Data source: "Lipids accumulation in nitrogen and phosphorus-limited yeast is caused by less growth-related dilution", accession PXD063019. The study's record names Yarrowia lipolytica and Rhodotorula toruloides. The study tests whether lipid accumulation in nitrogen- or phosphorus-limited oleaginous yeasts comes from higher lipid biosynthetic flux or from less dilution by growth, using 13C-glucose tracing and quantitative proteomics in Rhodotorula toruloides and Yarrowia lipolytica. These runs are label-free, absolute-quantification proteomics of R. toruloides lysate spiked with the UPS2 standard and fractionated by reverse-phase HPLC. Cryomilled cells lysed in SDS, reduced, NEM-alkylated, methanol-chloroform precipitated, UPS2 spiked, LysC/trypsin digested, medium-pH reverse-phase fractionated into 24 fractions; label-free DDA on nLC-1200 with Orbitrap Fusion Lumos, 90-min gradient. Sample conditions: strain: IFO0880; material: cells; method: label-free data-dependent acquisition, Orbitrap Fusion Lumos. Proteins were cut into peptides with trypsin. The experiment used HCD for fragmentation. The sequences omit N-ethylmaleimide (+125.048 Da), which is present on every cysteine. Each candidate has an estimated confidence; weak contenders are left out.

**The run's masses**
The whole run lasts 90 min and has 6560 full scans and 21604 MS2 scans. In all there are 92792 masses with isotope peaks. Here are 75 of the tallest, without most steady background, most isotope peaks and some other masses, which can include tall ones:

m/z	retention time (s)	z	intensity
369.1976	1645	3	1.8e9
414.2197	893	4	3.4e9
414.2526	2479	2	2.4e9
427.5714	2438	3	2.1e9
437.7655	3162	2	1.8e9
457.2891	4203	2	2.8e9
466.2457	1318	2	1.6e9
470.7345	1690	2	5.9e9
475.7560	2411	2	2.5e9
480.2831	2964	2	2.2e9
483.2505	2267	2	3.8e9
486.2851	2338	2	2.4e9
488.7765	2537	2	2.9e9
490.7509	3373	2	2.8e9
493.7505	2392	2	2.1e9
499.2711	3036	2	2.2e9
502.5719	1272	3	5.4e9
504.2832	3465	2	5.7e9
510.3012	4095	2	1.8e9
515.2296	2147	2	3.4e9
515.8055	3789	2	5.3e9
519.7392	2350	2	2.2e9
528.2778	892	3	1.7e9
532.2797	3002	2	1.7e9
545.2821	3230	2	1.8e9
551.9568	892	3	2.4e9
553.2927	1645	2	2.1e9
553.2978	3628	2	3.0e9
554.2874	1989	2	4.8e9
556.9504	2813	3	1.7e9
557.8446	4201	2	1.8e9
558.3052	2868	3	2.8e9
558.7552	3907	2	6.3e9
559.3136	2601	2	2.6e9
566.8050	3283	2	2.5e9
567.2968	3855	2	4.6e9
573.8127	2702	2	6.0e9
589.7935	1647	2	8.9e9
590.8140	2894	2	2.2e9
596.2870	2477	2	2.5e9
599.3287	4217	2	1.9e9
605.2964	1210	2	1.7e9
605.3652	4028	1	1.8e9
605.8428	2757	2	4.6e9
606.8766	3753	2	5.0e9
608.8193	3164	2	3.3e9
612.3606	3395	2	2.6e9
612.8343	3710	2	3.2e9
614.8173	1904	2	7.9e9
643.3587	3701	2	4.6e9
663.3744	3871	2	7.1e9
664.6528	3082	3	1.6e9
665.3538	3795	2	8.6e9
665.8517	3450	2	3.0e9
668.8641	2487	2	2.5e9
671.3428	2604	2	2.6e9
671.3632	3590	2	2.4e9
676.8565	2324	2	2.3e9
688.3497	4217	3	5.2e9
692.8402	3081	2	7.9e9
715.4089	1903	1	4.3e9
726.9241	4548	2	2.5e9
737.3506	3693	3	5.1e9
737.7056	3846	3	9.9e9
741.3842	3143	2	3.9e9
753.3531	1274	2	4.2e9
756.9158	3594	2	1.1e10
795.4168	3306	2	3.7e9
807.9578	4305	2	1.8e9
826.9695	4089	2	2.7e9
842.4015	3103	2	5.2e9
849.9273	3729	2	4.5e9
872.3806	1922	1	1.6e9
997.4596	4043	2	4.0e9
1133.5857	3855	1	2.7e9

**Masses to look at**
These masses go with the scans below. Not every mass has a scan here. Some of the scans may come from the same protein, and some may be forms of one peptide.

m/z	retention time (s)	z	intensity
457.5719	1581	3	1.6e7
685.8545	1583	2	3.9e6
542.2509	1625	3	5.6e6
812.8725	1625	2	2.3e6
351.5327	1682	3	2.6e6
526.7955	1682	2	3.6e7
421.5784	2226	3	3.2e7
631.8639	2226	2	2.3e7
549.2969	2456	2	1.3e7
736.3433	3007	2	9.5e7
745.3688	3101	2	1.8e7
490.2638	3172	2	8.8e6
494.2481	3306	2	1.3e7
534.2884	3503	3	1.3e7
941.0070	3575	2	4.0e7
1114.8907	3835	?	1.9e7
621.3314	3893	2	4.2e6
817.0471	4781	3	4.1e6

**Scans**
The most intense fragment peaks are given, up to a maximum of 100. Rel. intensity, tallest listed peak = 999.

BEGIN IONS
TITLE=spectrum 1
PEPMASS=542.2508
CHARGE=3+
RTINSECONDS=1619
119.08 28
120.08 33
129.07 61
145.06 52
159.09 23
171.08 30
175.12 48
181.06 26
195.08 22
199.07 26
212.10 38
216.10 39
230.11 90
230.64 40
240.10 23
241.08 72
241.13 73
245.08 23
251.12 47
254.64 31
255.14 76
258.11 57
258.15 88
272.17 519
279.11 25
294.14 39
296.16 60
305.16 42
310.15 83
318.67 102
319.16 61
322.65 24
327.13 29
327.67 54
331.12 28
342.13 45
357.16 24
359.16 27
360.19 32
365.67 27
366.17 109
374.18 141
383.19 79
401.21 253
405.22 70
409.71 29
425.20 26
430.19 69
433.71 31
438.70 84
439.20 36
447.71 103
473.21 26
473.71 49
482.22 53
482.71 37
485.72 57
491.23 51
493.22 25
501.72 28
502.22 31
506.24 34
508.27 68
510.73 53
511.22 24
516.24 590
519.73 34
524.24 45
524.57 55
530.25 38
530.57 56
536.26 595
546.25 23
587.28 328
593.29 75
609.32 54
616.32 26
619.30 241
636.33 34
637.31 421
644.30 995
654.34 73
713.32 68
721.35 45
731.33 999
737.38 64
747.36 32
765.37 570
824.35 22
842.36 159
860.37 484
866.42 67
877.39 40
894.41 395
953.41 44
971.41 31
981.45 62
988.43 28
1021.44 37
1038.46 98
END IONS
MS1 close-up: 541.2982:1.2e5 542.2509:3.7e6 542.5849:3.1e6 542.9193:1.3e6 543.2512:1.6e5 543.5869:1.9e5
Ranked matches:
1) TRFMTQESGADEPR	very high, 99%
Protein: BY PROTMAP: gi|472585697|gb|EMS23248.1| mitochondrial NAD+ transporter [Rhodosporidium toruloides NP11] gi|647400616|emb|CDR46254.1| RHTO0S12e02102g1_1 [Rhodosporidium toruloides] (FGENESH: predicted gene_14.189, A0A0K3CP83)
Labelled peaks: y7 (731.33); y6 (644.30); b4 (536.26); y4 (516.24); b6 (765.37); y2 (272.17); y8 (860.37); b5 (637.31); b7 (894.41); y5 (587.28); y3 (401.21); b5-18 (619.30); y8-18 (842.36); b6-18(2+) (374.18); y7(2+) (366.17); b7(2+) (447.71); b9 (1038.46); int(TQ) (230.11); b2 (258.15); b7-18(2+) (438.70); b5-18(2+) (310.15); b6(2+) (383.19); y2-17 (255.14); b2-17 (241.13); b3 (405.22); y7-18 (713.32); a4 (508.27); a7 (866.42); a6 (737.38); b8 (981.45); int(GA) (129.07); b5(2+) (319.16); int(QE) (258.11); y9-18(2+) (485.72); a5 (609.32); b8-18(2+) (482.22); b9-18(2+) (510.73); int(SG) (145.06); b8(2+) (491.23); y1 (175.12); int(FM-28) (251.12); int(DEP) (342.13); b7-17 (877.39); int(SGA) (216.10); y5(2+) (294.14); int(TQ-18) (212.10); b9-17 (1021.44); b8-17(2+) (482.71); b7-17(2+) (439.20); b9(2+) (519.73); imm. F (120.08); b6-18 (747.36); y9-17 (971.41); y9 (988.43); int(SGAD) (331.12); int(TQE) (359.16); int(FM) (279.11); y6(2+) (322.65); b9-17(2+) (511.22); y7-18(2+) (357.16); b10-18(2+) (546.25); int(DE) (245.08); int(QE-18) (240.10)

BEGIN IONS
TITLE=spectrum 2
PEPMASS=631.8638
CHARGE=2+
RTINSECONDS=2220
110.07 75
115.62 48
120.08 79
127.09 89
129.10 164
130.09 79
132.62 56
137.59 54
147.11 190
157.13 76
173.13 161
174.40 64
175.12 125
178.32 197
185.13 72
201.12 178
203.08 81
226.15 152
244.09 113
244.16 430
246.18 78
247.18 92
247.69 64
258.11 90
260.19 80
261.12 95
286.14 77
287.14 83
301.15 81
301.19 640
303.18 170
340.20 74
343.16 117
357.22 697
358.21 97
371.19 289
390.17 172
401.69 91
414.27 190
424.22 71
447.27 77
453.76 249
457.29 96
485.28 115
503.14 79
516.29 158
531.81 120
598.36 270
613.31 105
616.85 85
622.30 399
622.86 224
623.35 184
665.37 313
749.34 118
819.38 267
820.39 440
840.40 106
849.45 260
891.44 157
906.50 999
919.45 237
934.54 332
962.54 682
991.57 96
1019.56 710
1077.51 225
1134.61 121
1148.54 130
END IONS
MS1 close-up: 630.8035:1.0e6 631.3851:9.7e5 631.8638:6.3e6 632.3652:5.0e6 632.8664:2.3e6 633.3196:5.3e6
Ranked matches:
1) SLRPPNPSLGPK	very high, 99%
Protein: Putative cystathionine gamma-synthase (FGENESH: predicted gene_16.105, A0A0K3CQE2)
Labelled peaks: y9 (906.50); b10 (1019.56); b3 (357.22); b9 (962.54); y3 (301.19); y2 (244.16); a9 (934.54); b6 (665.37); y6 (598.36); b8 (849.45); y9(2+) (453.76); precursor-18(2+) (622.86); y1 (147.11); y4 (414.27); precursor-17(2+) (623.35); b2 (201.12); y1-18 (129.10); a2 (173.13); y2-18 (226.15); y10(2+) (531.81); a10 (991.57); y1-17 (130.09); b3-17 (340.20)

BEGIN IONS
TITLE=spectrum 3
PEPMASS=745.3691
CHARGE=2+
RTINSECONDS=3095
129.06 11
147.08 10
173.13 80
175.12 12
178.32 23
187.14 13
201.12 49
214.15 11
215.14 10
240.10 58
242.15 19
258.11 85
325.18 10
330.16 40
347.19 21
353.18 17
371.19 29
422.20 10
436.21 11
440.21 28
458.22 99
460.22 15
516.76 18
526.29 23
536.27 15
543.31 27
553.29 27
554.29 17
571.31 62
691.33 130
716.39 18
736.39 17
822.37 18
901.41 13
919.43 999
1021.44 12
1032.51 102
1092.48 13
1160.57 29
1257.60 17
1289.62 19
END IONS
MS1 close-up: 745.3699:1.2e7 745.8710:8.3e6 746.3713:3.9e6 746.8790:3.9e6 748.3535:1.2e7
Ranked matches:
1) SIEQLPMPSASSSR	very high, 99%
Protein: Putative cystathionine gamma-synthase (FGENESH: predicted gene_16.105, A0A0K3CQE2)
Labelled peaks: y9 (919.43); y7 (691.33); y10 (1032.51); b4 (458.22); int(EQ) (258.11); a2 (173.13); b5 (571.31); int(EQ-18) (240.10); b2 (201.12); b3 (330.16); y11 (1160.57); int(IEQ) (371.19); b4-18 (440.21); a5 (543.31); b5-18 (553.29); int(QL) (242.15); y12 (1289.62); y10(2+) (516.76); y8 (822.37); int(IEQ-18) (353.18); b5-17 (554.29); y9(2+) (460.22); y9-18 (901.41); y1 (175.12); y4 (436.21); int(QL-28) (214.15)

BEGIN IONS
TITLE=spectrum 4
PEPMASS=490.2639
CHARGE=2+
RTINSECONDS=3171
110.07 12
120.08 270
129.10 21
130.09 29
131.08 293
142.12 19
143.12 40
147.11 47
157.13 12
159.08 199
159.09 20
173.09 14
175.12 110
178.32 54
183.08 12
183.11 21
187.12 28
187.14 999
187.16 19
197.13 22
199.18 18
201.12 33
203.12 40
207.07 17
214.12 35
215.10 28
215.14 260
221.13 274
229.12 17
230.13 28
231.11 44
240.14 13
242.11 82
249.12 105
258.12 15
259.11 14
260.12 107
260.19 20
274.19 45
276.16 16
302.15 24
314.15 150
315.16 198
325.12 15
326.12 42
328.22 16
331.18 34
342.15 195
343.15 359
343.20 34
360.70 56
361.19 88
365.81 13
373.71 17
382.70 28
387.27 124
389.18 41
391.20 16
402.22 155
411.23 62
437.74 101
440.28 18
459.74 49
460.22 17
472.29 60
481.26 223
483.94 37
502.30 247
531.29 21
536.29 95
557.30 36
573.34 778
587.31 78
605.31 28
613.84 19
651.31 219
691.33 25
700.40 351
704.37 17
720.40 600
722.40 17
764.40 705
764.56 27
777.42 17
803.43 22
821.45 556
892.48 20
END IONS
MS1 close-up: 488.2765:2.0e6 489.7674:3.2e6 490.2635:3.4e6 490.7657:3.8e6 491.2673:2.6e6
Ranked matches:
1) SATFADIVR	very high, 99%
Protein: RNA helicase (RHTO0S_01e13058g, A0A061AER2)
Labelled peaks: y5 (573.34); y6 (720.40); y7 (821.45); a2 (131.08); int(TF-28) (221.13); imm. F (120.08); y4 (502.30); precursor-18(2+) (481.26); b2 (159.08); y7-18(2+) (402.22); y3 (387.27); y1 (175.12); b3 (260.12); int(TF) (249.12); y8-18(2+) (437.74); b3-18 (242.11); y7(2+) (411.23); y6(2+) (360.70); y2 (274.19); int(TF-18) (231.11); b4-18 (389.18); int(DI-28) (201.12); y7-18 (803.43); y8 (892.48); b5-18 (460.22); int(DI) (229.12); int(ATFA) (391.20); int(AT) (173.09)

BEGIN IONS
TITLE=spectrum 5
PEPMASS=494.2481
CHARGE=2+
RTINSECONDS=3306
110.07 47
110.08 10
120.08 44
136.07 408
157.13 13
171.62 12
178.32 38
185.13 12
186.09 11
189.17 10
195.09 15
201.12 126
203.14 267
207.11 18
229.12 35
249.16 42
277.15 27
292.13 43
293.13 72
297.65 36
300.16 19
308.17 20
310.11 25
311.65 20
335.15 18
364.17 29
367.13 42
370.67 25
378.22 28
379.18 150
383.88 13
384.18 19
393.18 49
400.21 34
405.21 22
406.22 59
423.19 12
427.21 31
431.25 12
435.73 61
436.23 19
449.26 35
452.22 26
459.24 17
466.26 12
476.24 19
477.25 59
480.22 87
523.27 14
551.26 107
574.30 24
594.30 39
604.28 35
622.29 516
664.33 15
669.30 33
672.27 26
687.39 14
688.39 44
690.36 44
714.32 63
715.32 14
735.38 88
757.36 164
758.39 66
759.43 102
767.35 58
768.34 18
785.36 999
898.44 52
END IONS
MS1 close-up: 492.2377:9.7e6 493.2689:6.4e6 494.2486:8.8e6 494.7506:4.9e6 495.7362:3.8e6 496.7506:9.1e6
Ranked matches:
1) GDHGLAAYLA	very high, 99%
Protein: tRNA-dihydrouridine(47) synthase [NAD(P)(+)] (FGENESH: predicted gene_15.92, A0A0K3CR54)
Labelled peaks: b8 (785.36); b7 (622.29); imm. Y (136.07); y2 (203.14); a8 (757.36); b6 (551.26); b5 (480.22); b8-18 (767.35); b9 (898.44); b8(2+) (393.18); imm. H (110.07); b4 (367.13); int(YL-28) (249.16); a7 (594.30); b7-18 (604.28); int(YL) (277.15); a5 (452.22); b3 (310.11); b7(2+) (311.65); b8-18(2+) (384.18); int(HG) (195.09); a6 (523.27); y2-18 (185.13)

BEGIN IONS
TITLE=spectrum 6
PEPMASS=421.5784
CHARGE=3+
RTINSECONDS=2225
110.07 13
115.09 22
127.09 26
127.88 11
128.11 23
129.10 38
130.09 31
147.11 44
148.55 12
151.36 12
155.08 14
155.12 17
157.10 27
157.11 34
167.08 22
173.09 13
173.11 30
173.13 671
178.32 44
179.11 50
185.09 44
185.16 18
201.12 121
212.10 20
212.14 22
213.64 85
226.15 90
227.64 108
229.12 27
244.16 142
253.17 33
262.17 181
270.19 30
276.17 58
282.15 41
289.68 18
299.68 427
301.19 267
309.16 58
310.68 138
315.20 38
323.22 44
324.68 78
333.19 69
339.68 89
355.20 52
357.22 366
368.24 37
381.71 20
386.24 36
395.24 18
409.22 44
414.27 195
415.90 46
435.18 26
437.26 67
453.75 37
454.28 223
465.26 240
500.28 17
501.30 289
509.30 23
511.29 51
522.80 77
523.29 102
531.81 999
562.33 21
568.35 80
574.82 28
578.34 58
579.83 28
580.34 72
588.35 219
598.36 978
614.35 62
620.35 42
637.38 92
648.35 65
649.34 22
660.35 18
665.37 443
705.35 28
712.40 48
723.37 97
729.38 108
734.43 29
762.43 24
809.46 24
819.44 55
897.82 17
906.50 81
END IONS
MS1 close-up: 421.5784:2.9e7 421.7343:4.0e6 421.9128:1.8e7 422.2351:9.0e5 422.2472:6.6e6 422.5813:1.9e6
The same neutral mass as scan 2, in a different charge state and at about the same time. The peaks in common include that scan's y1, y2, y3, y4, y6, y9, y9(2+) and y10(2+).
Ranked matches:
1) SLRPPNPSLGPK	very high, 99%
Protein: Putative cystathionine gamma-synthase (FGENESH: predicted gene_16.105, A0A0K3CQE2)
Labelled peaks: y10(2+) (531.81); y6 (598.36); a2 (173.13); b6 (665.37); y6(2+) (299.68); b3 (357.22); y5 (501.30); y3 (301.19); int(RPPN) (465.26); b4 (454.28); y11(2+) (588.35); y4 (414.27); y2 (244.16); b2 (201.12); b4(2+) (227.64); y10-17(2+) (523.29); a6 (637.38); y2-18 (226.15); y9 (906.50); b6-17(2+) (324.68); y10-18(2+) (522.80); y6-18 (580.34); b6(2+) (333.19); b6-17 (648.35); int(PPN) (309.16); b5(2+) (276.17); int(PSLG) (355.20); b3(2+) (179.11); y7 (712.40); precursor-17(3+) (415.90); y1 (147.11); int(PS) (185.09); y1-18 (129.10); y9(2+) (453.75); y1-17 (130.09); int(LR) (270.19); a7 (734.43); y11-17(2+) (579.83); int(PS-28) (157.10); int(GP-28) (127.09); b7 (762.43); y8 (809.46); int(PS-18) (167.08); b7(2+) (381.71); int(PN) (212.10); int(GP) (155.08)

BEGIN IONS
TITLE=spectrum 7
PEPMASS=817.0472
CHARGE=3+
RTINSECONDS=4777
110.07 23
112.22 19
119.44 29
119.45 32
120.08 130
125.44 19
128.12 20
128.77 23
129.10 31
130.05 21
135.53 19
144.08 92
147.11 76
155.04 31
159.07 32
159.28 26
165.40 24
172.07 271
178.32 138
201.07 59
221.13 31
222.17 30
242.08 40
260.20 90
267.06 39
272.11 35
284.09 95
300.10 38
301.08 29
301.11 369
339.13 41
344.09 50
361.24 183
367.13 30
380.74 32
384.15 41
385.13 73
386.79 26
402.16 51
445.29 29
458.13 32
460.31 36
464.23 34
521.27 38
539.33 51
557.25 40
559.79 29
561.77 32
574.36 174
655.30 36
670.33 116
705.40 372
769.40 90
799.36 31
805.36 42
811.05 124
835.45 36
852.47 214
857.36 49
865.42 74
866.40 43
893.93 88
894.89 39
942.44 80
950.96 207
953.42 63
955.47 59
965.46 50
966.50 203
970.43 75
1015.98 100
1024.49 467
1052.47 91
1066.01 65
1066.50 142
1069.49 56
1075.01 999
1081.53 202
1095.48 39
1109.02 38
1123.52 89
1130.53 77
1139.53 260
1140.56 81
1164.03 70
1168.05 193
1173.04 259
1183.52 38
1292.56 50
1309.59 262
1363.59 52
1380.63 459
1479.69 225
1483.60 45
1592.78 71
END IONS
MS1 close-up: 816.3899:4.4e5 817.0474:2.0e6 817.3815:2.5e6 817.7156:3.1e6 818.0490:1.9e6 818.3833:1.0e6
Ranked matches:
1) NGETFNGHLVACDNFMNVTLK	very high, 99%
Protein: LSM complex subunit LSM4 (LSM4, A0A061AND8)
Labelled peaks: y18(2+) (1075.01); y17(2+) (1024.49); y11 (1380.63); y6 (705.40); b3 (301.11); b2 (172.07); y10 (1309.59); y19(2+) (1139.53); y12 (1479.69); y7 (852.47); y16(2+) (950.96); y8 (966.50); y9 (1081.53); y20(2+) (1168.05); y3 (361.24); y5 (574.36); y18-17(2+) (1066.50); imm. F (120.08); precursor-18(3+) (811.05); y17-17(2+) (1015.98); b3-17 (284.09); a2 (144.08); b10-17 (1052.47); y2 (260.20); b11-17 (1123.52); y15(2+) (893.93); b11 (1140.56); y16-17(2+) (942.44); y19-18(2+) (1130.53); y1 (147.11); b9 (970.43); y14(2+) (865.42); b4-17 (385.13); y13 (1592.78); y18-18(2+) (1066.01); y11-17 (1363.59); b4 (402.16); y10-17 (1292.56); int(CD) (344.09); b8 (857.36); b4-18 (384.15); b19(2+) (1095.48); int(AC) (300.10); y4 (460.31); y7-17 (835.45); y10(2+) (655.30); int(AC-28) (272.11); int(CDN) (458.13); b11-18(2+) (561.77); b2-17 (155.04); y1-18 (129.10); imm. H (110.07)

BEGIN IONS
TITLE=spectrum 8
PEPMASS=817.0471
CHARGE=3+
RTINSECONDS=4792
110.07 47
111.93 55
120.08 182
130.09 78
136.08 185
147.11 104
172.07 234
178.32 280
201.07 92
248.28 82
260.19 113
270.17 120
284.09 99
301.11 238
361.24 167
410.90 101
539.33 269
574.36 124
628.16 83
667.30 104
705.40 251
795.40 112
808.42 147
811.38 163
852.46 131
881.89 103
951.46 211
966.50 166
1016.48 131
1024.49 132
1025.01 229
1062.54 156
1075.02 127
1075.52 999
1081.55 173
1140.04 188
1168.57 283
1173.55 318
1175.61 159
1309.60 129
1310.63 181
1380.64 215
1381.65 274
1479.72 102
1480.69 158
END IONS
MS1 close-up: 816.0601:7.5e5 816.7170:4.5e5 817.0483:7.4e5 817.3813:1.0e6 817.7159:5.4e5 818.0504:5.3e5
Same precursor as scan 7 and at about the same time. The peaks in common include scan 7's y6, y7, y8, y9, y10, y11, y17(2+) and y18(2+).
Ranked matches:
1) NGETFNGHLVACDNFMNVTLK	very high, 99%
Protein: LSM complex subunit LSM4 (LSM4, A0A061AND8)
Labelled peaks: y11 iso1 (1381.65); y6 (705.40); b3 (301.11); b2 (172.07); y11 (1380.64); imm. F (120.08); y9 (1081.55); y3 (361.24); y8 (966.50); precursor-17(3+) (811.38); y17(2+) (1024.49); y7 (852.46); y10 (1309.60); y18(2+) (1075.02); y5 (574.36); y2 (260.19); y1 (147.11); y12 (1479.72); b3-17 (284.09); y1-17 (130.09); imm. H (110.07)

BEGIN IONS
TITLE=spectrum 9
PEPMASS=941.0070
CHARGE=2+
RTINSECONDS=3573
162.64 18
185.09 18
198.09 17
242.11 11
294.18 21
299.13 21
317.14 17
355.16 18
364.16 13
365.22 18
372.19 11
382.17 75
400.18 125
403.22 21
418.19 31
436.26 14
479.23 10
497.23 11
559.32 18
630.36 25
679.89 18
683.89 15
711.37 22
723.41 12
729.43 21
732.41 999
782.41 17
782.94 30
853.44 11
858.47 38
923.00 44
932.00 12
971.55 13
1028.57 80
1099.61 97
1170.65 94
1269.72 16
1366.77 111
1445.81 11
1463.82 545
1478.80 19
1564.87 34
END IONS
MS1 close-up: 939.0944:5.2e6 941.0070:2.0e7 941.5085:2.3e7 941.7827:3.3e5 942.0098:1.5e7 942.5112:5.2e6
Ranked matches:
1) GSATTPPVAAGIEVARPTVS	very high, 99%
Protein: Putative cystathionine gamma-synthase (FGENESH: predicted gene_16.105, A0A0K3CQE2)
Labelled peaks: y15(2+) (732.41); y15 (1463.82); b5-18 (400.18); y14 (1366.77); y11 (1099.61); y12 (1170.65); y10 (1028.57); y8 (858.47); y16 (1564.87); b5 (418.19); y16(2+) (782.94); y6 (630.36); b8 (711.37); b4-18 (299.13); y7 (729.43); y4 (403.22); int(PPV) (294.18); b16 (1478.80); int(PPVA) (365.22); y5 (559.32); b4 (317.14); b3-18 (198.09); b9 (782.41); y13 (1269.72); y14(2+) (683.89); int(PPVAA) (436.26); y9 (971.55); y15-18(2+) (723.41); precursor-18(2+) (932.00); b10 (853.44); b6-18 (497.23); y15-18 (1445.81)

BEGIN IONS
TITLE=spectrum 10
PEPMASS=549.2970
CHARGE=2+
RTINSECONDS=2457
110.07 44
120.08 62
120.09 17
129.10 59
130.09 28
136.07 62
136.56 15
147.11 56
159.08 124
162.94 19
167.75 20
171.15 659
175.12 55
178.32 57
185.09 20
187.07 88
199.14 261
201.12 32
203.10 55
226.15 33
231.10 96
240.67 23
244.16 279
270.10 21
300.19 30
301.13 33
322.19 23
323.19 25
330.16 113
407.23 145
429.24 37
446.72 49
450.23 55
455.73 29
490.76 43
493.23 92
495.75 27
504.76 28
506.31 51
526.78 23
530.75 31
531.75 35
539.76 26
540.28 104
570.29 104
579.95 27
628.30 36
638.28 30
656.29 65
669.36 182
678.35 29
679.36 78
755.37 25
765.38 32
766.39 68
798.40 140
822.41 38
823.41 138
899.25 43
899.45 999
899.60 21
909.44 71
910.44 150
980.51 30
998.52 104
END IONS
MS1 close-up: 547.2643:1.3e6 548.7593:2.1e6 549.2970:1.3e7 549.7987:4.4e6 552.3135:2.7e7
Ranked matches:
1) VVTEVYYPK	very high, 99%
Protein: Putative cystathionine gamma-synthase (FGENESH: predicted gene_16.105, A0A0K3CQE2)
Labelled peaks: y7 (899.45); a2 (171.15); y2 (244.16); b2 (199.14); y5 (669.36); y3 (407.23); y6 (798.40); int(VTE) (330.16); precursor-18(2+) (540.28); y8 (998.52); y4 (570.29); int(TE) (231.10); int(TEVY) (493.23); imm. Y (136.07); y1-18 (129.10); y1 (147.11); y7(2+) (450.23); int(TE-28) (203.10); y8-18(2+) (490.76); b4 (429.24); y2-18 (226.15); int(VT) (201.12); y8-18 (980.51); b3 (300.19); y1-17 (130.09)

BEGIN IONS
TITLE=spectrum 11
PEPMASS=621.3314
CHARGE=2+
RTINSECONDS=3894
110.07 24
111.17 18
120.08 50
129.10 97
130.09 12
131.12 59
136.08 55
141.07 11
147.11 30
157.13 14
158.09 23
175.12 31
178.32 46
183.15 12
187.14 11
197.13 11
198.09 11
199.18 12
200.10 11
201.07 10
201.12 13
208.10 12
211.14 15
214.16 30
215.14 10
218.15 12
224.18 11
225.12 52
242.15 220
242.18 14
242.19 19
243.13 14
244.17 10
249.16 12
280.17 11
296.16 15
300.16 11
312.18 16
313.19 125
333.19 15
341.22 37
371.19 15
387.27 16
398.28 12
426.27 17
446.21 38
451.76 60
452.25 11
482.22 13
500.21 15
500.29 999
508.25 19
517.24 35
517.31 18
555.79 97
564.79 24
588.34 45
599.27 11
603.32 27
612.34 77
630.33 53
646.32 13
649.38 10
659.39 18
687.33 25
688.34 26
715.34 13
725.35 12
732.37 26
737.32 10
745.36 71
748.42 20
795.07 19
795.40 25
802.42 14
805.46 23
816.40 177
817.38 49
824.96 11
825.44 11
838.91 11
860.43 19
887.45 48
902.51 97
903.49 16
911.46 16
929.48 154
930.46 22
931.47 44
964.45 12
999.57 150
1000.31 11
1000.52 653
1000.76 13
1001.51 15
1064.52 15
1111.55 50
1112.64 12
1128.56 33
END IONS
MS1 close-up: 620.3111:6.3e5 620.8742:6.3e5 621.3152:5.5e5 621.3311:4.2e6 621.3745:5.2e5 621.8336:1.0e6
Ranked matches:
1) IQALADLACAK	very high, 99%
Protein: Putative cystathionine gamma-synthase (FGENESH: predicted gene_16.105, A0A0K3CQE2)
Labelled peaks: y9 (1000.52); b2 (242.15); y7 (816.40); y8 (929.48); b3 (313.19); y1-18 (129.10); y10-18(2+) (555.79); b6 (612.34); y6 (745.36); y5 (630.33); b2-17 (225.12); y10-17 (1111.55); y3 (446.21); y4 (517.24); y10 (1128.56); y1 (147.11); a2 (214.16); y10(2+) (564.79); b4 (426.27); y8-18 (911.46); y4-17 (500.21); b3-17 (296.16); int(ALAD) (371.19); y2-17 (201.12); y1-17 (130.09); y2 (218.15); a4 (398.28); int(LAD) (300.16); int(QA) (200.10)

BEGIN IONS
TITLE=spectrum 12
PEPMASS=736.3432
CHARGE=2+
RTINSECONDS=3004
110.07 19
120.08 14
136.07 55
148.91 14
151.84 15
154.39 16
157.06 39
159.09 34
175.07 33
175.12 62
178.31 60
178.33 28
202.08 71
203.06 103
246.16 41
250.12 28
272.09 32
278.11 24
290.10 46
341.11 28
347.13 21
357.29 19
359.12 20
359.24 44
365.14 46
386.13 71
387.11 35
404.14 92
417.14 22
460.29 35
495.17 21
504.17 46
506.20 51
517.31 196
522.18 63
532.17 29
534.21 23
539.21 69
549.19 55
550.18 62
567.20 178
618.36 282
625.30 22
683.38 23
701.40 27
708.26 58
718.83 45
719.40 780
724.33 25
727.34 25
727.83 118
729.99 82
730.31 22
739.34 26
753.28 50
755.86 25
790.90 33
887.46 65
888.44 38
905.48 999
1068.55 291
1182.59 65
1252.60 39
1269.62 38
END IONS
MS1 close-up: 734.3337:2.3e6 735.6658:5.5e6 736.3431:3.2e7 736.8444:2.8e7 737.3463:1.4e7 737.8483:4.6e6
Ranked matches:
1) SDSNYWTTGTLAR	very high, 99%
Protein: Mitochondrial ribosomal protein subunit L20-domain containing protein (AAT19DRAFT_9632, A0A2T0A2S9)
Labelled peaks: y8 (905.48); y7 (719.40); y9 (1068.55); y6 (618.36); y5 (517.31); b5 (567.20); precursor-17(2+) (727.83); b2 (203.06); b4 (404.14); int(SN) (202.08); b4-18 (386.13); a5 (539.21); y10 (1182.59); b5-17 (550.18); y1 (175.12); b5-18 (549.19); imm. Y (136.07); b6 (753.28); b3 (290.10); int(SNY) (365.14); y3 (359.24); y2 (246.16); y11-17 (1252.60); y11 (1269.62); y4 (460.29); b4-17 (387.11); imm. W (159.09); a2 (175.07); b3-18 (272.09); int(NY-28) (250.12); precursor-18(2+) (727.34); int(NY) (278.11)

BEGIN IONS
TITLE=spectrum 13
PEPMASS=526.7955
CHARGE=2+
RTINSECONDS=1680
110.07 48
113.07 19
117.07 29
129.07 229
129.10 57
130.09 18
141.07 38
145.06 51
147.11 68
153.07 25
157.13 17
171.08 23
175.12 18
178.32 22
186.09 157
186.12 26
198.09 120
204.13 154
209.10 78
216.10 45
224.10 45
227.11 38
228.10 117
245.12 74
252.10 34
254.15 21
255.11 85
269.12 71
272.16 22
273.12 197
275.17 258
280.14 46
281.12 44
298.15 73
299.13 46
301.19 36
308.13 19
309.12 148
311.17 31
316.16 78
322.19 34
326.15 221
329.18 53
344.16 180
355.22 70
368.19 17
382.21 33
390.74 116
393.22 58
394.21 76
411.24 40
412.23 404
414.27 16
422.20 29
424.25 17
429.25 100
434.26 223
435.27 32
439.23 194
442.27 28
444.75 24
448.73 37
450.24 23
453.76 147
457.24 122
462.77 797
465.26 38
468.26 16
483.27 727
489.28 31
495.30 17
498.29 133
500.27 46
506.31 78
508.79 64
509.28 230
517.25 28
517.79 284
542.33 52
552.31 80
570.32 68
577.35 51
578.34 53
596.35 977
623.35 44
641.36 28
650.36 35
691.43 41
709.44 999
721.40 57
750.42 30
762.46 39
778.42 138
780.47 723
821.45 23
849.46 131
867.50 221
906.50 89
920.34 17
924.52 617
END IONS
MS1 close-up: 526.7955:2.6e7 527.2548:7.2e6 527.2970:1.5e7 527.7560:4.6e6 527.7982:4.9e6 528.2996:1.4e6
Ranked matches:
1) GAGSALLAHAGK	very high, 99%
Protein: tRNA-dihydrouridine(47) synthase [NAD(P)(+)] (FGENESH: predicted gene_15.92, A0A0K3CR54)
Labelled peaks: y7 (709.44); y6 (596.35); y10(2+) (462.77); y5 (483.27); y8 (780.47); y10 (924.52); y4 (412.23); precursor-18(2+) (517.79); y3 (275.17); b2 (129.07); y9(2+) (434.26); b5-18 (326.15); y9 (867.50); b4 (273.12); b6-18 (439.23); b5 (344.16); b3 (186.09); y2 (204.13); y10-18(2+) (453.76); b9 (778.42); y11(2+) (498.29); b10 (849.46); b6 (457.24); int(AGS-18) (198.09); y8(2+) (390.74); a6 (429.25); b4-18 (255.11); b7-18 (552.31); int(AH) (209.10); a5 (316.16); a4 (245.12); y7(2+) (355.22); y1 (147.11); b7 (570.32); int(LAHA) (393.22); y1-18 (129.10); int(GSAL) (329.18); a7 (542.33); int(GS) (145.06); imm. H (110.07); int(AHA) (280.14); int(AGS) (216.10); b8-18 (623.35); int(LAH) (322.19); int(LLAH) (435.27); y11-18(2+) (489.28); a9 (750.42); int(GS-28) (117.07); b8 (641.36); y2-18 (186.12); int(SAL) (272.16); int(SAL-18) (254.15); y1-17 (130.09)

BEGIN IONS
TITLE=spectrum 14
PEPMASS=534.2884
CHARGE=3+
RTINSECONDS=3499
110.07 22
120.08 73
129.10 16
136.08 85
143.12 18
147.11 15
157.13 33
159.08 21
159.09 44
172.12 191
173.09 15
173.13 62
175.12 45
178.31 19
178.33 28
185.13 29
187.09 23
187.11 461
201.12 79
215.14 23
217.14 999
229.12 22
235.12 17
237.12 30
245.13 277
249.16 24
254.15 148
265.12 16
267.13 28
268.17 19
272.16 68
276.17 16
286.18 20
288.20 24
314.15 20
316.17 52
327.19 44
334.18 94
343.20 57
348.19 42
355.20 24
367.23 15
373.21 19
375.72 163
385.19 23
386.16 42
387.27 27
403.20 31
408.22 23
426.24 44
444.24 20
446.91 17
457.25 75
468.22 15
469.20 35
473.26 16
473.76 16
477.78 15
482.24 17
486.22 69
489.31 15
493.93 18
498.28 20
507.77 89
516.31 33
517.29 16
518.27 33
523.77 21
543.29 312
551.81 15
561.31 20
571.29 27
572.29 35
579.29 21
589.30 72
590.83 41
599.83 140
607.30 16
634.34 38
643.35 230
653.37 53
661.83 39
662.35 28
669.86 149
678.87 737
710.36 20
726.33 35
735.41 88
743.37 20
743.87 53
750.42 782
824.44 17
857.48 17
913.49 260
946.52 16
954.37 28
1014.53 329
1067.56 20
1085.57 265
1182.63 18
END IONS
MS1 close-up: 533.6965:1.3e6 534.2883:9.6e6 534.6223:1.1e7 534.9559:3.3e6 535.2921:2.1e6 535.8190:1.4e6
Ranked matches:
1) MIASIATYPHEVLR	very high, 99%
Protein: BY PROTMAP: gi|472585697|gb|EMS23248.1| mitochondrial NAD+ transporter [Rhodosporidium toruloides NP11] gi|647400616|emb|CDR46254.1| RHTO0S12e02102g1_1 [Rhodosporidium toruloides] (FGENESH: predicted gene_14.189, A0A0K3CP83)
Labelled peaks: a2 (217.14); y6 (750.42); y12(2+) (678.87); y8 (1014.53); y9(2+) (543.29); b2 (245.13); y9 (1085.57); y7 (913.49); y11(2+) (643.35); y6(2+) (375.72); y12-18(2+) (669.86); int(IAS-18) (254.15); y10(2+) (599.83); y8(2+) (507.77); y13(2+) (735.41); imm. Y (136.08); int(SI) (201.12); y7(2+) (457.25); int(IAS) (272.16); int(SI-28) (173.13); int(ASIA) (343.20); y5 (653.37); b3 (316.17); y1 (175.12); y5(2+) (327.19); y10-18(2+) (590.83); y11-18(2+) (634.34); y4 (516.31); int(IA-28) (157.13); b4 (403.20); int(TY-28) (237.12); int(IA) (185.13); y3 (387.27); y2 (288.20); b4-18 (385.19); int(EV) (229.12); imm. H (110.07); int(AS) (159.08); b5-18 (498.28); int(IAT) (286.18); int(IAT-18) (268.17); int(SIAT) (373.21); int(PH) (235.12); int(TY) (265.12); int(AT) (173.09)

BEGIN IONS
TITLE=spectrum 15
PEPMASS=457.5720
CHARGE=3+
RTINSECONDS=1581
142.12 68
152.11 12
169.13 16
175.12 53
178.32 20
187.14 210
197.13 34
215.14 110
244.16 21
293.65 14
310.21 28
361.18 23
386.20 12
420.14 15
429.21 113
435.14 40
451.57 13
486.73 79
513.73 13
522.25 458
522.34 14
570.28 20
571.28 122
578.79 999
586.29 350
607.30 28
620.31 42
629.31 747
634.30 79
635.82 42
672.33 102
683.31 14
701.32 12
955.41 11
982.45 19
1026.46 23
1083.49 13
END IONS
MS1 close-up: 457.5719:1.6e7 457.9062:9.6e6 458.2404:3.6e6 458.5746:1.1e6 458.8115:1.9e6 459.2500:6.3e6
Ranked matches:
1) ITIADRDPQGER	very high, 99%
Protein: BY PROTMAP: gi|472585697|gb|EMS23248.1| mitochondrial NAD+ transporter [Rhodosporidium toruloides NP11] gi|647400616|emb|CDR46254.1| RHTO0S12e02102g1_1 [Rhodosporidium toruloides] (FGENESH: predicted gene_14.189, A0A0K3CP83)
Labelled peaks: y10(2+) (578.79); y11(2+) (629.31); y9(2+) (522.25); y5 (586.29); a2 (187.14); y7(2+) (429.21); b2 (215.14); y8(2+) (486.73); y1 (175.12); y11-18(2+) (620.31); b2-18 (197.13); b3-18 (310.21); y3 (361.18); y9-17 (1026.46); y10-17(2+) (570.28); y6-18 (683.31); y5(2+) (293.65); precursor-18(3+) (451.57); y9-17(2+) (513.73); y6 (701.32); y10(3+) (386.20)

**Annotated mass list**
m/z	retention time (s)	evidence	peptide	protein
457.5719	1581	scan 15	ITIADRDPQGER	BY PROTMAP: gi|472585697|gb|EMS23248.1| mitochondrial NAD+ transporter [Rhodosporidium toruloides NP11] gi|647400616|emb|CDR46254.1| RHTO0S12e02102g1_1 [Rhodosporidium toruloides] (A0A0K3CP83)
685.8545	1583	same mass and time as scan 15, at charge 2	ITIADRDPQGER	BY PROTMAP: gi|472585697|gb|EMS23248.1| mitochondrial NAD+ transporter [Rhodosporidium toruloides NP11] gi|647400616|emb|CDR46254.1| RHTO0S12e02102g1_1 [Rhodosporidium toruloides] (A0A0K3CP83)
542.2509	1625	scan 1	TRFMTQESGADEPR	BY PROTMAP: gi|472585697|gb|EMS23248.1| mitochondrial NAD+ transporter [Rhodosporidium toruloides NP11] gi|647400616|emb|CDR46254.1| RHTO0S12e02102g1_1 [Rhodosporidium toruloides] (A0A0K3CP83)
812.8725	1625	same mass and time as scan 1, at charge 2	TRFMTQESGADEPR	BY PROTMAP: gi|472585697|gb|EMS23248.1| mitochondrial NAD+ transporter [Rhodosporidium toruloides NP11] gi|647400616|emb|CDR46254.1| RHTO0S12e02102g1_1 [Rhodosporidium toruloides] (A0A0K3CP83)
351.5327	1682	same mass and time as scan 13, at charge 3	GAGSALLAHAGK	tRNA-dihydrouridine(47) synthase [NAD(P)(+)] (A0A0K3CR54)
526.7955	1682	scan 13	GAGSALLAHAGK	tRNA-dihydrouridine(47) synthase [NAD(P)(+)] (A0A0K3CR54)
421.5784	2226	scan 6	SLRPPNPSLGPK	Putative cystathionine gamma-synthase (A0A0K3CQE2)
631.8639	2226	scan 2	SLRPPNPSLGPK	Putative cystathionine gamma-synthase (A0A0K3CQE2)
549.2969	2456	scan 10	VVTEVYYPK	Putative cystathionine gamma-synthase (A0A0K3CQE2)
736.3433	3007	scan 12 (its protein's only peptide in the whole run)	SDSNYWTTGTLAR	Mitochondrial ribosomal protein subunit L20-domain containing protein (A0A2T0A2S9) (rests on one peptide)
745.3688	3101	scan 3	SIEQLPMPSASSSR	Putative cystathionine gamma-synthase (A0A0K3CQE2)
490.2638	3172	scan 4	SATFADIVR	RNA helicase (A0A061AER2)
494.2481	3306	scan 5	GDHGLAAYLA	tRNA-dihydrouridine(47) synthase [NAD(P)(+)] (A0A0K3CR54)
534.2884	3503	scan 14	MIASIATYPHEVLR	BY PROTMAP: gi|472585697|gb|EMS23248.1| mitochondrial NAD+ transporter [Rhodosporidium toruloides NP11] gi|647400616|emb|CDR46254.1| RHTO0S12e02102g1_1 [Rhodosporidium toruloides] (A0A0K3CP83)
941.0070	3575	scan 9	GSATTPPVAAGIEVARPTVS	Putative cystathionine gamma-synthase (A0A0K3CQE2)
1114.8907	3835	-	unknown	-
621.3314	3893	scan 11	IQALADLACAK	Putative cystathionine gamma-synthase (A0A0K3CQE2)
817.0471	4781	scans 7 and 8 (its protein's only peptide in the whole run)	NGETFNGHLVACDNFMNVTLK	LSM4 (rests on one peptide)

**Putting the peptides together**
- Scans 1, 14 and 15: 3 peptides of BY PROTMAP: gi|472585697|gb|EMS23248.1| mitochondrial NAD+ transporter [Rhodosporidium toruloides NP11] gi|647400616|emb|CDR46254.1| RHTO0S12e02102g1_1 [Rhodosporidium toruloides] (FGENESH: predicted gene_14.189, A0A0K3CP83). These scans cover residues 3-14, 143-156 and 226-239 of its 339 residues.
- Scans 2, 3, 6, 9, 10 and 11: 5 peptides of Putative cystathionine gamma-synthase (FGENESH: predicted gene_16.105, A0A0K3CQE2). These scans cover residues 64-74, 237-256, 290-303, 642-650 and 660-671 of its 774 residues.
- Scans 5 and 13: 2 peptides of tRNA-dihydrouridine(47) synthase [NAD(P)(+)] (FGENESH: predicted gene_15.92, A0A0K3CR54). These scans cover residues 213-222 and 556-567 of its 819 residues.